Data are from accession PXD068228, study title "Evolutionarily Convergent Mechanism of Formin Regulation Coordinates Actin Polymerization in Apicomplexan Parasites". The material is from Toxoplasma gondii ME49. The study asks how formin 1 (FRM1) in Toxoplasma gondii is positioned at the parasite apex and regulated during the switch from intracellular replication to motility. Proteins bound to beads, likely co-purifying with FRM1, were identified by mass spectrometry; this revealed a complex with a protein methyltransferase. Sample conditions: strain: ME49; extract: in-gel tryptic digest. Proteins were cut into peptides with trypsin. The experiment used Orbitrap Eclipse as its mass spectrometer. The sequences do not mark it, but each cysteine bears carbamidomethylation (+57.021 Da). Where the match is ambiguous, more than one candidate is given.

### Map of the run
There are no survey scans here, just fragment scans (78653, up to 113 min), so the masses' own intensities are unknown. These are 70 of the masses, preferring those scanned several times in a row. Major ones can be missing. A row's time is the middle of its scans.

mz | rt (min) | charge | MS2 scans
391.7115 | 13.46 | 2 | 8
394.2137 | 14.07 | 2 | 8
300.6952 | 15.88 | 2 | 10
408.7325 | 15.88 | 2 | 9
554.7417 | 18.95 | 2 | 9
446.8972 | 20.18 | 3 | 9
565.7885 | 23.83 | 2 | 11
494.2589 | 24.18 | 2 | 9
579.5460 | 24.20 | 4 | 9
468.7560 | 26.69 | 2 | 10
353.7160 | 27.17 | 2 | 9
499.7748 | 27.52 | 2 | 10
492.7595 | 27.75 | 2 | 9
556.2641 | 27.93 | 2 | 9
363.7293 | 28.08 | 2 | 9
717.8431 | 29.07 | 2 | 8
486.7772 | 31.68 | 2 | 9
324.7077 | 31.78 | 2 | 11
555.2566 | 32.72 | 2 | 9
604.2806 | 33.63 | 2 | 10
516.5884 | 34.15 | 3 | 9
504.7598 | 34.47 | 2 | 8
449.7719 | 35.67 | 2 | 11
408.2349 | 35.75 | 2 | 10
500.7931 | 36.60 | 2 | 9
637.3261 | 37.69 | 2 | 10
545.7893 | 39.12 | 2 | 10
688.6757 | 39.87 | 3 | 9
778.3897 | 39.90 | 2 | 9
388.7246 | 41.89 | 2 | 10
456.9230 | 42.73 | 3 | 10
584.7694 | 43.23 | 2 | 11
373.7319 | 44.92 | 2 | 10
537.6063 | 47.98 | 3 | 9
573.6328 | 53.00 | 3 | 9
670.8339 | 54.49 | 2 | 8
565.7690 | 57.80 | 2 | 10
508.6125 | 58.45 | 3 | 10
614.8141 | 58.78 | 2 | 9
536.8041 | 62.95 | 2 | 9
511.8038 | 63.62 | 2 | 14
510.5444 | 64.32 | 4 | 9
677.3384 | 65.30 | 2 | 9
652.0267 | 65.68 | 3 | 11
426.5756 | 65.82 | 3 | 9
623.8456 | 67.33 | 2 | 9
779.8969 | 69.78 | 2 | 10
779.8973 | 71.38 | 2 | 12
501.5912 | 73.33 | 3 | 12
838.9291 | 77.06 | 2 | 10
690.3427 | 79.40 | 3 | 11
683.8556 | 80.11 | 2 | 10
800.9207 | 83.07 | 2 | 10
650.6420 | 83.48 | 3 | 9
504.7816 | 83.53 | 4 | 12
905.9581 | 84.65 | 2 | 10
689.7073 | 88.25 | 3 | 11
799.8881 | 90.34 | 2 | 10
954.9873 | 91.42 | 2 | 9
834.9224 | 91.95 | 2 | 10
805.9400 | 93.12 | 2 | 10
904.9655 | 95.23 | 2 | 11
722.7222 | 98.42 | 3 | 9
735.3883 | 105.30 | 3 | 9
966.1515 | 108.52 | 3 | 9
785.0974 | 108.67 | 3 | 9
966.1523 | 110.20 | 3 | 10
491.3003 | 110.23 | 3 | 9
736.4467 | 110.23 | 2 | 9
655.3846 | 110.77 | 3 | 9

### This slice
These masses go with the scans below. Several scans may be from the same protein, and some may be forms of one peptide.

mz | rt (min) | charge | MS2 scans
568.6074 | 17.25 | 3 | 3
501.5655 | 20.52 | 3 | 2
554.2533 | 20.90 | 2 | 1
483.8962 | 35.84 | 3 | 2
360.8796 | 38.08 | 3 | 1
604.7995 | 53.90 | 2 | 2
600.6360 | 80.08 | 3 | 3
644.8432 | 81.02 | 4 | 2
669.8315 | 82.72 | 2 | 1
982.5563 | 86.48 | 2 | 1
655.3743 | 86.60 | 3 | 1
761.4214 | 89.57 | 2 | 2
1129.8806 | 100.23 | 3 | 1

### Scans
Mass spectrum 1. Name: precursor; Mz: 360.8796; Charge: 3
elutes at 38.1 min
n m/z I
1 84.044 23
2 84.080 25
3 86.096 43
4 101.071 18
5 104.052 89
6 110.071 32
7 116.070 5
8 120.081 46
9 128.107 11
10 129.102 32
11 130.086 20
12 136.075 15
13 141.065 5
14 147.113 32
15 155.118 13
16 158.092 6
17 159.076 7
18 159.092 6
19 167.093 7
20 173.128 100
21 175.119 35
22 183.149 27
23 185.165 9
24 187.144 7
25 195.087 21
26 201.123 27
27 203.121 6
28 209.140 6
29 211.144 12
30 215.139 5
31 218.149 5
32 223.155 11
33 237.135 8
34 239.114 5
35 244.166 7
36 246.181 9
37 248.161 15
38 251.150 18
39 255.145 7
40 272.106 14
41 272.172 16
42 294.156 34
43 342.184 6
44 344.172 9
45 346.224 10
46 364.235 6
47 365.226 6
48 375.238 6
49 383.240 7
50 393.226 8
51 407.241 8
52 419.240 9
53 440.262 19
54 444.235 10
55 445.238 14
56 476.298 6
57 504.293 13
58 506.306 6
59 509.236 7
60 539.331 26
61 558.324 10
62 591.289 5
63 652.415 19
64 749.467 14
Proposed sequence: TVMPLVGHVK (99%)
Protein: WD domain, G-beta repeat-containing protein (TGME49_243540, S8F6Y9)
Assignments:
147.113 y1
246.181 y2
383.240 y3
440.262 y4
539.331 y5
652.415 y6
749.467 y7
375.238 y7++
201.123 b2
129.102 y1-H2O
130.086 y1-NH3
173.128 a2
167.093 GH-CO internal
183.149 PL-CO internal
195.087 GH internal
209.140 HV-CO internal
211.144 PL internal
237.135 HV internal
294.156 VGH internal
342.184 MPL internal
393.226 VGHV internal
407.241 LVGH internal
504.293 PLVGH internal
84.080 Imm-K-NH3
86.096 Imm-L/I
104.052 Imm-M
110.071 Imm-H

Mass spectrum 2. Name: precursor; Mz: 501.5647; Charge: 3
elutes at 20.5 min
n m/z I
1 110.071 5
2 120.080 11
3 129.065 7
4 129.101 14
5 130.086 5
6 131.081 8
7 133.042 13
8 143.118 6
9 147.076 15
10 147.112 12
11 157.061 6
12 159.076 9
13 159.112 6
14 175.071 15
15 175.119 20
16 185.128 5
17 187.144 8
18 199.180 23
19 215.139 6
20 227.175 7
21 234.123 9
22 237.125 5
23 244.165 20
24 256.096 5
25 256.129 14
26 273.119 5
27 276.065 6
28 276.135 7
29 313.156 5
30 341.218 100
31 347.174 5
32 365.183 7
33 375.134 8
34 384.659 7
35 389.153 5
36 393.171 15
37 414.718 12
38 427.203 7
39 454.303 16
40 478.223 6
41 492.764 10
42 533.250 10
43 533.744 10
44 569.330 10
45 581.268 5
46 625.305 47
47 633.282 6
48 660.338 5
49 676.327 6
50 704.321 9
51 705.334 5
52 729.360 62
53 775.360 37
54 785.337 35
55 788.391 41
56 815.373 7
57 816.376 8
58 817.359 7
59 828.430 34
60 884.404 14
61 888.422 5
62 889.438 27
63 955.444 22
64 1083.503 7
Proposed sequence: ASNFQAVCPTHDR (99%)
Protein: WD domain, G-beta repeat-containing protein (TGME49_243540, S8F6Y9)
Assignments:
175.119 y1
427.203 y3
625.305 y5
313.156 y5++
785.337 y6
393.171 y6++
884.404 y7
955.444 y8
478.223 y8++
1083.503 y9
159.076 b2
273.119 b3
384.659 y6-NH3++
533.250 y9-H2O++
533.744 y9-NH3++
256.096 b3-NH3
131.081 a2
347.174 FQA internal
110.071 Imm-H
120.080 Imm-F
133.042 Imm-C(cam)
Likely also present: SSVCDIPPK (2+, m/z 501.75): y1 147.112, b2 175.071, y2 244.165, y3 341.218, y4 454.303, y5 569.330, y6 729.360, y7 828.430

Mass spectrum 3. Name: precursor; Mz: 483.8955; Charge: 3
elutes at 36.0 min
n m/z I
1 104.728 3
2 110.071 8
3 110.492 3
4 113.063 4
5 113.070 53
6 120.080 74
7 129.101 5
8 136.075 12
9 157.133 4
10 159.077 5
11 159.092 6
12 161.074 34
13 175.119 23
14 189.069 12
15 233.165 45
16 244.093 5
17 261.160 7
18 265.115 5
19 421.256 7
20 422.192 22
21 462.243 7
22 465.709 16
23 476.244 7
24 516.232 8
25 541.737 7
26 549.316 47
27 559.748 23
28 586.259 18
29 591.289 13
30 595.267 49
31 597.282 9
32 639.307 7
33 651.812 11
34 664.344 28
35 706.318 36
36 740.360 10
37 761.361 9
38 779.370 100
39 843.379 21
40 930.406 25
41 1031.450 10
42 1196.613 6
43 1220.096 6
Proposed sequence: FLASTSHDETWR (99%)
Protein: WD domain, G-beta repeat-containing protein (TGME49_243540, S8F6Y9)
Assignments:
175.119 y1
462.243 y3
591.289 y4
706.318 y5
843.379 y6
422.192 y6++
930.406 y7
465.709 y7++
1031.450 y8
516.232 y8++
559.748 y9++
595.267 y10++
651.812 y11++
261.160 b2
586.259 y10-H2O++
233.165 a2
159.077 AS internal
110.071 Imm-H
120.080 Imm-F
159.092 Imm-W
Likely also present: GMDDGAFVR (2+, m/z 484.22): b2 189.069, y3 421.256, y5 549.316, y6 664.344, y7 779.370

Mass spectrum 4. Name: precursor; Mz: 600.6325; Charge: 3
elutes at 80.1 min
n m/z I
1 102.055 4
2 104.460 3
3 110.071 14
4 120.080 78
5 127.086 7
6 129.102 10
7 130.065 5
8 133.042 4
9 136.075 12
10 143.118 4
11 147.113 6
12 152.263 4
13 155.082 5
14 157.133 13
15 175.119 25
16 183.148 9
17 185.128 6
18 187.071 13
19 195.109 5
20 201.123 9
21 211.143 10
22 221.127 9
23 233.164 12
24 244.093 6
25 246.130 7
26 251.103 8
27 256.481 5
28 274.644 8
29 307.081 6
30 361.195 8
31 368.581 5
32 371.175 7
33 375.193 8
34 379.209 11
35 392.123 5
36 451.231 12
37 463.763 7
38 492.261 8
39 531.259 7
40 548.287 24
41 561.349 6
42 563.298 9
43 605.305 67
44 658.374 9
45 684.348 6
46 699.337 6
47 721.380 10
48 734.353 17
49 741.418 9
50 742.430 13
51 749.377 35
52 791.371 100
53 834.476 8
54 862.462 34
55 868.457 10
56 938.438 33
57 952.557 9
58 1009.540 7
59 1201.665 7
Proposed sequence: ALGHPICLFGEGPFER (99%)
Protein: WD domain, G-beta repeat-containing protein (TGME49_243540, S8F6Y9)
Assignments:
175.119 y1
451.231 y3
548.287 y4
274.644 y4++
605.305 y5
734.353 y6
791.371 y7
938.438 y8
185.128 b2
379.209 b4
749.377 b7
375.193 b7++
862.462 b8
1009.540 b9
531.259 y4-NH3
361.195 b4-H2O
157.133 a2
721.380 a7
127.086 GP-CO internal
155.082 GP internal
183.148 PI-CO internal
187.071 GE internal
211.143 PI internal
244.093 GEG internal
371.175 PIC internal
102.055 Imm-E
110.071 Imm-H
120.080 Imm-F
133.042 Imm-C(cam)

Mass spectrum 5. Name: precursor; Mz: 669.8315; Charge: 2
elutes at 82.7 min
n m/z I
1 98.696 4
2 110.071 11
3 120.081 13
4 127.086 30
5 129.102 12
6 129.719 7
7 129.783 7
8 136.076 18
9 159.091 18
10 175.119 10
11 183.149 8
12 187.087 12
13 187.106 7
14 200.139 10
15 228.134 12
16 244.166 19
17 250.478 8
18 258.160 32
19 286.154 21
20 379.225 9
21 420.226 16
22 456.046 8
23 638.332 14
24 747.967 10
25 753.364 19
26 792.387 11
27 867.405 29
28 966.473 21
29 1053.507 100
Proposed sequence: VWSVNDFACLK (99%)
Protein: WD domain, G-beta repeat-containing protein (TGME49_243540, S8F6Y9)
Assignments:
420.226 y3
638.332 y5
753.364 y6
867.405 y7
966.473 y8
1053.507 y9
286.154 b2
129.102 y1-H2O
258.160 a2
187.106 SV internal
120.081 Imm-F
159.091 Imm-W

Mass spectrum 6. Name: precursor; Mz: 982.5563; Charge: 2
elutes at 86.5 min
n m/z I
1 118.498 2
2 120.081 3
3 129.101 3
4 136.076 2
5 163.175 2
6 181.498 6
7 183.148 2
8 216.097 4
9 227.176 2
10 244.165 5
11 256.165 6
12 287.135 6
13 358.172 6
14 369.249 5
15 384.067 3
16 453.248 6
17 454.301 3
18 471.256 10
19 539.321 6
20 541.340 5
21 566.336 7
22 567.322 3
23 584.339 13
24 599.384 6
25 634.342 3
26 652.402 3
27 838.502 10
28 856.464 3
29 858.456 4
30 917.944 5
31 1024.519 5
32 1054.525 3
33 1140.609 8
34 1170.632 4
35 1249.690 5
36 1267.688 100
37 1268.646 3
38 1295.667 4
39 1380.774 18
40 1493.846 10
Proposed sequence: SQAALLLPSASSPSLSPLPK (99%)
Protein: WD domain, G-beta repeat-containing protein (TGME49_243540, S8F6Y9)
Assignments:
244.165 y2
454.301 y4
541.340 y5
838.502 y8
1170.632 y12
1267.688 y13
634.342 y13++
1380.774 y14
1493.846 y15
216.097 b2
287.135 b3
358.172 b4
471.256 b5
584.339 b6
129.101 y1-H2O
453.248 b5-H2O
227.176 LL internal
256.165 AAL internal
369.249 AALL internal

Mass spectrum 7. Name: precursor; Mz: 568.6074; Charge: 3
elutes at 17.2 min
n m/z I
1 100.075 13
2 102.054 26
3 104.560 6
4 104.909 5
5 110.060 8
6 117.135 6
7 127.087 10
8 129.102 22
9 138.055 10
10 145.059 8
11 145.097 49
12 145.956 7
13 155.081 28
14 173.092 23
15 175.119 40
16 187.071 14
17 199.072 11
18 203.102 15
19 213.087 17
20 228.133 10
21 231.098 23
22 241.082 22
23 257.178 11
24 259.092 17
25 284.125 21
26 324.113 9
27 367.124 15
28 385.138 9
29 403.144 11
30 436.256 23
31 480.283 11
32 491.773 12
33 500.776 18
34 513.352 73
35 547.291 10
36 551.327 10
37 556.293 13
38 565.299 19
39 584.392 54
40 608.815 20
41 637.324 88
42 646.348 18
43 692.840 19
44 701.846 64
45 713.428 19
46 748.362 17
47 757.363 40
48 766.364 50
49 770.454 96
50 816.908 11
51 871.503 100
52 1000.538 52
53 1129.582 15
Proposed sequence: ATEEGSEETGEAPLKR (99%)
Protein: WD domain, G-beta repeat-containing protein (TGME49_243540, S8F6Y9)
Assignments:
175.119 y1
513.352 y4
257.178 y4++
584.392 y5
713.428 y6
770.454 y7
871.503 y8
436.256 y8++
1000.538 y9
500.776 y9++
1129.582 y10
565.299 y10++
608.815 y11++
637.324 y12++
701.846 y13++
766.364 y14++
173.092 b2
491.773 y9-H2O++
556.293 y10-H2O++
692.840 y13-H2O++
757.363 y14-H2O++
155.081 b2-H2O
284.125 b3-H2O
145.097 a2
187.071 EG internal
203.102 TE-CO internal
213.087 TE-H2O internal
231.098 TE internal
241.082 EE-H2O internal
259.092 EE internal
403.144 EEGS internal
102.054 Imm-E

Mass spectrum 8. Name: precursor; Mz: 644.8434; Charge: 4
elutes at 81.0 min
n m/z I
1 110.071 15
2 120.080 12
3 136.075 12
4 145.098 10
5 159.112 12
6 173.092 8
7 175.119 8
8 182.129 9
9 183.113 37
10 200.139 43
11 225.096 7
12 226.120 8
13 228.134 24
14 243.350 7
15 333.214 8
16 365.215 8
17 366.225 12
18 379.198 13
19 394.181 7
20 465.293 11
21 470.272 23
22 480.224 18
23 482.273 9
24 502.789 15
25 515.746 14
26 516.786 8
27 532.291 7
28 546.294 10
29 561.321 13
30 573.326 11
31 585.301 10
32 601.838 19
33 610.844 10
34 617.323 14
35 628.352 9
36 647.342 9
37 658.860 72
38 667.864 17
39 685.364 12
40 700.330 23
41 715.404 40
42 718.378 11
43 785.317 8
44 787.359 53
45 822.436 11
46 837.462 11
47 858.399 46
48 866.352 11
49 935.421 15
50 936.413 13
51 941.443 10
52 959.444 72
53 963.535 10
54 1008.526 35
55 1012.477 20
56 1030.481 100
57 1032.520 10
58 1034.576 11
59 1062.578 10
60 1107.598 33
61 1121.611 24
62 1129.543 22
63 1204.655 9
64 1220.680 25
Proposed sequence: QVVSAAFHPILGNLVATASDDHSVK (98%)
Protein: WD domain, G-beta repeat-containing protein (TGME49_243540, S8F6Y9)
Assignments:
333.214 y3
470.272 y4
585.301 y5
700.330 y6
787.359 y7
394.181 y7++
858.399 y8
959.444 y9
480.224 y9++
1030.481 y10
515.746 y10++
1129.543 y11
228.134 b2
1220.680 b12
610.844 b12++
667.864 b13++
1012.477 y10-H2O
685.364 b7-H2O
516.786 b10-H2O++
573.326 b11-H2O++
601.838 b12-H2O++
658.860 b13-H2O++
715.404 b14-H2O++
200.139 a2
145.098 AT-CO internal
173.092 AT internal
110.071 Imm-H
120.080 Imm-F

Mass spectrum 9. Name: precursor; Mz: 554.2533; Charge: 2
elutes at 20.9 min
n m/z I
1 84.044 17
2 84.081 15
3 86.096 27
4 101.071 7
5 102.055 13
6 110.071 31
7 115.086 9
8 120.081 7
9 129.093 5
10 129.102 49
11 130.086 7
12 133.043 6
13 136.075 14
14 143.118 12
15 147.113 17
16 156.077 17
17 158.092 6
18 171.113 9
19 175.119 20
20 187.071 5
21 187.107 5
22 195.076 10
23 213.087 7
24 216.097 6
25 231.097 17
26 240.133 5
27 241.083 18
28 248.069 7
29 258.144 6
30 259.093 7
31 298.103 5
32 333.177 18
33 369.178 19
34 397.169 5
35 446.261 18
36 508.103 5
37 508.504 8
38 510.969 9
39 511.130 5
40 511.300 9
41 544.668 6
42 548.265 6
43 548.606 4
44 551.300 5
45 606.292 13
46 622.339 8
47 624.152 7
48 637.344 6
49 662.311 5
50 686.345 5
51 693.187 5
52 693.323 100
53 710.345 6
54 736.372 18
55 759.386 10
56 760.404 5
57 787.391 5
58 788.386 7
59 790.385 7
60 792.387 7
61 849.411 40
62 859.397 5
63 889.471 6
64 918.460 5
Proposed sequence: EEGVSCLGEK (99%)
Protein: WD domain, G-beta repeat-containing protein (TGME49_243540, S8F6Y9)
Assignments:
147.113 y1
333.177 y3
446.261 y4
606.292 y5
693.323 y6
792.387 y7
849.411 y8
259.093 b2
129.102 y1-H2O
130.086 y1-NH3
258.144 y2-H2O
241.083 b2-H2O
298.103 b3-H2O
397.169 b4-H2O
102.055 a1
231.097 a2
143.118 LG-CO internal
171.113 LG internal
187.071 EG internal
187.107 VS internal
248.069 SC internal
84.044 Imm-E-H2O
84.081 Imm-K-NH3
86.096 Imm-L/I
133.043 Imm-C(cam)

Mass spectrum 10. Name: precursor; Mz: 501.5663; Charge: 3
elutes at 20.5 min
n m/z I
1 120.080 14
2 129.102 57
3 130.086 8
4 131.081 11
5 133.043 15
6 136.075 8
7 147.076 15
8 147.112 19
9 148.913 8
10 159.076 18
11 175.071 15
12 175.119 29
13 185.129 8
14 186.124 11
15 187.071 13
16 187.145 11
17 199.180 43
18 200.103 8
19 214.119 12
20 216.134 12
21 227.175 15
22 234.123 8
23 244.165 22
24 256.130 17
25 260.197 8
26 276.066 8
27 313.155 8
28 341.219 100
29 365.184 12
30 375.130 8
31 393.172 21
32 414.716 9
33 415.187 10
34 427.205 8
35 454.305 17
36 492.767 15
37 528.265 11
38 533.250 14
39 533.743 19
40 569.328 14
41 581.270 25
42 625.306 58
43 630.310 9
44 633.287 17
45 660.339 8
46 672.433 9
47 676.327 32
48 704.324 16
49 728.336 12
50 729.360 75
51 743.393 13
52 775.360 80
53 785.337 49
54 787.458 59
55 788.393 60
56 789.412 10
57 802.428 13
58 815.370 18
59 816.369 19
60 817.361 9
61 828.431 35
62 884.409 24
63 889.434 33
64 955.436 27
Same precursor as scan 2 and at about the same time. Shared peaks include scan 2's y1, y3, y5, y5++, y6, y6++, y7 and y8.
Proposed sequence: ASNFQAVCPTHDR (99%)
Protein: WD domain, G-beta repeat-containing protein (TGME49_243540, S8F6Y9)
Assignments:
175.119 y1
427.205 y3
625.306 y5
313.155 y5++
785.337 y6
393.172 y6++
884.409 y7
955.436 y8
159.076 b2
533.250 y9-H2O++
533.743 y9-NH3++
131.081 a2
120.080 Imm-F
133.043 Imm-C(cam)
Likely also present: SSVCDIPPK (2+, m/z 501.75): y1 147.112, b2 175.071, y2 244.165, y3 341.219, y4 454.305, y5 569.328, y6 729.360, y7 828.431

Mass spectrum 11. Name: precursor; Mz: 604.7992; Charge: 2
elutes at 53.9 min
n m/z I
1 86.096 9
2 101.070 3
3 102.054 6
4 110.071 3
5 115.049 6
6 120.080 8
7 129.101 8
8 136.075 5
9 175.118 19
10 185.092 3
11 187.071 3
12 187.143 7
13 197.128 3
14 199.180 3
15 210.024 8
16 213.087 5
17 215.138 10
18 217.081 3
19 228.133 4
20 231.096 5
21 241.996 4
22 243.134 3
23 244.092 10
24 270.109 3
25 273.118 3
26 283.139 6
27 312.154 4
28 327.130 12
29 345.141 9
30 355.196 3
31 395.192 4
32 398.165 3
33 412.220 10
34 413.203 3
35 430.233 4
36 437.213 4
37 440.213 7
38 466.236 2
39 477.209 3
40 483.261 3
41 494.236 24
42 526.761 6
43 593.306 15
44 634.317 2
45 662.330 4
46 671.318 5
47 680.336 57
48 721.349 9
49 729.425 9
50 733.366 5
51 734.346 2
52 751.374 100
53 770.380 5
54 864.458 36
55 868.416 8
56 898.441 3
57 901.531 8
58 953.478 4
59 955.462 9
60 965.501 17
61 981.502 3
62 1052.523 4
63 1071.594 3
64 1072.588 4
Proposed sequence: GGETLASVGFDR (99%)
Protein: WD domain, G-beta repeat-containing protein (TGME49_243540, S8F6Y9)
Assignments:
175.118 y1
437.213 y3
494.236 y4
593.306 y5
680.336 y6
751.374 y7
864.458 y8
965.501 y9
483.261 y9++
115.049 b2
244.092 b3
345.141 b4
273.118 y2-NH3
477.209 y4-NH3
662.330 y6-H2O
733.366 y7-H2O
734.346 y7-NH3
327.130 b4-H2O
440.213 b5-H2O
187.071 GE internal
187.143 TL-CO internal
197.128 TL-H2O internal
213.087 ET-H2O internal
215.138 TL internal
231.096 ET internal
86.096 Imm-L/I
102.054 Imm-E
120.080 Imm-F

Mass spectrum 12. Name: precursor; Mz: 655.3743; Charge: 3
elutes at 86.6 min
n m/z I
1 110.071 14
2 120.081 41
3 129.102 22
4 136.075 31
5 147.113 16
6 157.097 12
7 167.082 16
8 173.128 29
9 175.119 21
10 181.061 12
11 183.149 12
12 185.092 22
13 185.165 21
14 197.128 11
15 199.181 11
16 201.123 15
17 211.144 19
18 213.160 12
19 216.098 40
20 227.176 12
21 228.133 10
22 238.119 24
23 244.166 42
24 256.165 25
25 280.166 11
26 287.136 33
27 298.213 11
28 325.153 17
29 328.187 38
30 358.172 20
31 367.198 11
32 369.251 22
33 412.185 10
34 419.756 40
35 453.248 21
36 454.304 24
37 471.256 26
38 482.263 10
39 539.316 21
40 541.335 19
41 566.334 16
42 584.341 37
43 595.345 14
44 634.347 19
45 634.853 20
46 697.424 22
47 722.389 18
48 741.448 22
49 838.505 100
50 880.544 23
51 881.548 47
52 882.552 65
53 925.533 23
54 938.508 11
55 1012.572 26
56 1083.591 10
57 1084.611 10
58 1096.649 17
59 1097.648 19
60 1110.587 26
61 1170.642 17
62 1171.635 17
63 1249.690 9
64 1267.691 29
The same neutral mass as scan 6, at another charge and at about the same time. Recurring here: scan 6's b6, y2, y4, y5, y8, y12, y13 and y13++.
Proposed sequence: SQAALLLPSASSPSLSPLPK (99%)
Protein: WD domain, G-beta repeat-containing protein (TGME49_243540, S8F6Y9)
Assignments:
147.113 y1
244.166 y2
454.304 y4
541.335 y5
741.448 y7
838.505 y8
419.756 y8++
925.533 y9
1012.572 y10
1170.642 y12
1267.691 y13
634.347 y13++
216.098 b2
287.136 b3
358.172 b4
471.256 b5
584.341 b6
697.424 b7
129.102 y1-H2O
1249.690 y13-H2O
453.248 b5-H2O
566.334 b6-H2O
157.097 PS-CO internal
167.082 PS-H2O internal
173.128 SL-CO internal
183.149 LP-CO internal
185.092 PS internal
199.181 LL-CO internal
201.123 SL internal
211.144 LP internal
227.176 LL internal
256.165 AAL internal
298.213 ALL internal
369.251 AALL internal
482.263 PSLSP internal
595.345 PSLSPL internal
634.853 y13++ isotope
1171.635 y12 isotope

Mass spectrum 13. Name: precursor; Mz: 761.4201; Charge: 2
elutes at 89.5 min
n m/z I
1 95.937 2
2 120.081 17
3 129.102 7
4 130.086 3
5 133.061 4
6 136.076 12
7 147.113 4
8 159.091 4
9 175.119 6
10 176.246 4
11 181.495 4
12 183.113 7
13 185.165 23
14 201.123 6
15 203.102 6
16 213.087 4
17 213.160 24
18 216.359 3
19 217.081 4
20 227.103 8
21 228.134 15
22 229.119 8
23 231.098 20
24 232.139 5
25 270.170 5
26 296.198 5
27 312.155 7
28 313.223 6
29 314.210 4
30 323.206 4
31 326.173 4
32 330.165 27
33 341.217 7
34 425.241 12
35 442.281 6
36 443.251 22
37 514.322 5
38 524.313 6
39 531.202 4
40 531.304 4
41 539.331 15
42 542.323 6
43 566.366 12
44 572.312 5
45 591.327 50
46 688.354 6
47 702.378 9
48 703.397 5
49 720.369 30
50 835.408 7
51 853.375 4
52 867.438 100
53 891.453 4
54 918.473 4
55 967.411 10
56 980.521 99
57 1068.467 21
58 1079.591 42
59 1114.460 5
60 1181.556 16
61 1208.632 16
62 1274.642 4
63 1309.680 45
Proposed sequence: LVTEVLFEPVYGR (99%)
Protein: WD domain, G-beta repeat-containing protein (TGME49_243540, S8F6Y9)
Assignments:
175.119 y1
232.139 y2
591.327 y5
720.369 y6
867.438 y7
980.521 y8
1079.591 y9
1208.632 y10
1309.680 y11
213.160 b2
314.210 b3
443.251 b4
542.323 b5
296.198 b3-H2O
425.241 b4-H2O
524.313 b5-H2O
185.165 a2
514.322 a5
183.113 VT-H2O internal
201.123 VT internal
203.102 TE-CO internal
213.087 TE-H2O internal
227.103 EP internal
229.119 EV internal
231.098 TE internal
312.155 VTE-H2O internal
326.173 EPV internal
330.165 VTE internal
120.081 Imm-F
136.076 Imm-Y

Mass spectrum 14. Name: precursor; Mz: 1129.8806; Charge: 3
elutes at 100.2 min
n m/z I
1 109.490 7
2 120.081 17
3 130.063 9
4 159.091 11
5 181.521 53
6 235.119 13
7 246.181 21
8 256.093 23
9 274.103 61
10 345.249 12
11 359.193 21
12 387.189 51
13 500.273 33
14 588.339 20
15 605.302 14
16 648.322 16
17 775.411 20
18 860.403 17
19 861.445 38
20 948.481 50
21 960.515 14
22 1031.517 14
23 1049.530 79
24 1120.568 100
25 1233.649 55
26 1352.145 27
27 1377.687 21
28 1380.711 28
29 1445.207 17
Proposed sequence: ASDLIADPHLQESWGGDSQFLATSSWNEVVK (90%)
Protein: WD domain, G-beta repeat-containing protein (TGME49_243540, S8F6Y9)
Assignments:
246.181 y2
345.249 y3
588.339 y5
861.445 y7
948.481 y8
1049.530 y9
1120.568 y10
1233.649 y11
1380.711 y12
274.103 b3
387.189 b4
500.273 b5
1377.687 b13
1031.517 y9-H2O
256.093 b3-H2O
359.193 a4
235.119 PH internal
605.302 PHLQE internal
120.081 Imm-F
159.091 Imm-W

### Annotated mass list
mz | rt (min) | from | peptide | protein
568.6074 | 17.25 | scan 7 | ATEEGSEETGEAPLKR | WD domain, G-beta repeat-containing protein (S8F6Y9)
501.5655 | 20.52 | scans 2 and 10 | ASNFQAVCPTHDR | WD domain, G-beta repeat-containing protein (S8F6Y9)
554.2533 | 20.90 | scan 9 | EEGVSCLGEK | WD domain, G-beta repeat-containing protein (S8F6Y9)
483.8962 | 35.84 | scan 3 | FLASTSHDETWR | WD domain, G-beta repeat-containing protein (S8F6Y9)
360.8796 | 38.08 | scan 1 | TVMPLVGHVK | WD domain, G-beta repeat-containing protein (S8F6Y9)
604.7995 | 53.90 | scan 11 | GGETLASVGFDR | WD domain, G-beta repeat-containing protein (S8F6Y9)
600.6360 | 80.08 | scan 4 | ALGHPICLFGEGPFER | WD domain, G-beta repeat-containing protein (S8F6Y9)
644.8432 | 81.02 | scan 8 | QVVSAAFHPILGNLVATASDDHSVK | WD domain, G-beta repeat-containing protein (S8F6Y9)
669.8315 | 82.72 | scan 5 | VWSVNDFACLK | WD domain, G-beta repeat-containing protein (S8F6Y9)
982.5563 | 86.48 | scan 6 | SQAALLLPSASSPSLSPLPK | WD domain, G-beta repeat-containing protein (S8F6Y9)
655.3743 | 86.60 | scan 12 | SQAALLLPSASSPSLSPLPK | WD domain, G-beta repeat-containing protein (S8F6Y9)
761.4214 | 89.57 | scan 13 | LVTEVLFEPVYGR | WD domain, G-beta repeat-containing protein (S8F6Y9)
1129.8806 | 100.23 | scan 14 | ASDLIADPHLQESWGGDSQFLATSSWNEVVK | WD domain, G-beta repeat-containing protein (S8F6Y9)

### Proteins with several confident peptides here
- Scans 1, 2, 3, 4, 5, 6, 7, 8, 9, 10, 11, 12, 13 and 14: 12 peptides of WD domain, G-beta repeat-containing protein (TGME49_243540, S8F6Y9). These scans cover residues 81-93, 101-116, 210-229, 285-300, 321-361, 474-485, 536-570, 618-630, 643-653 and 670-681 of its 711 residues.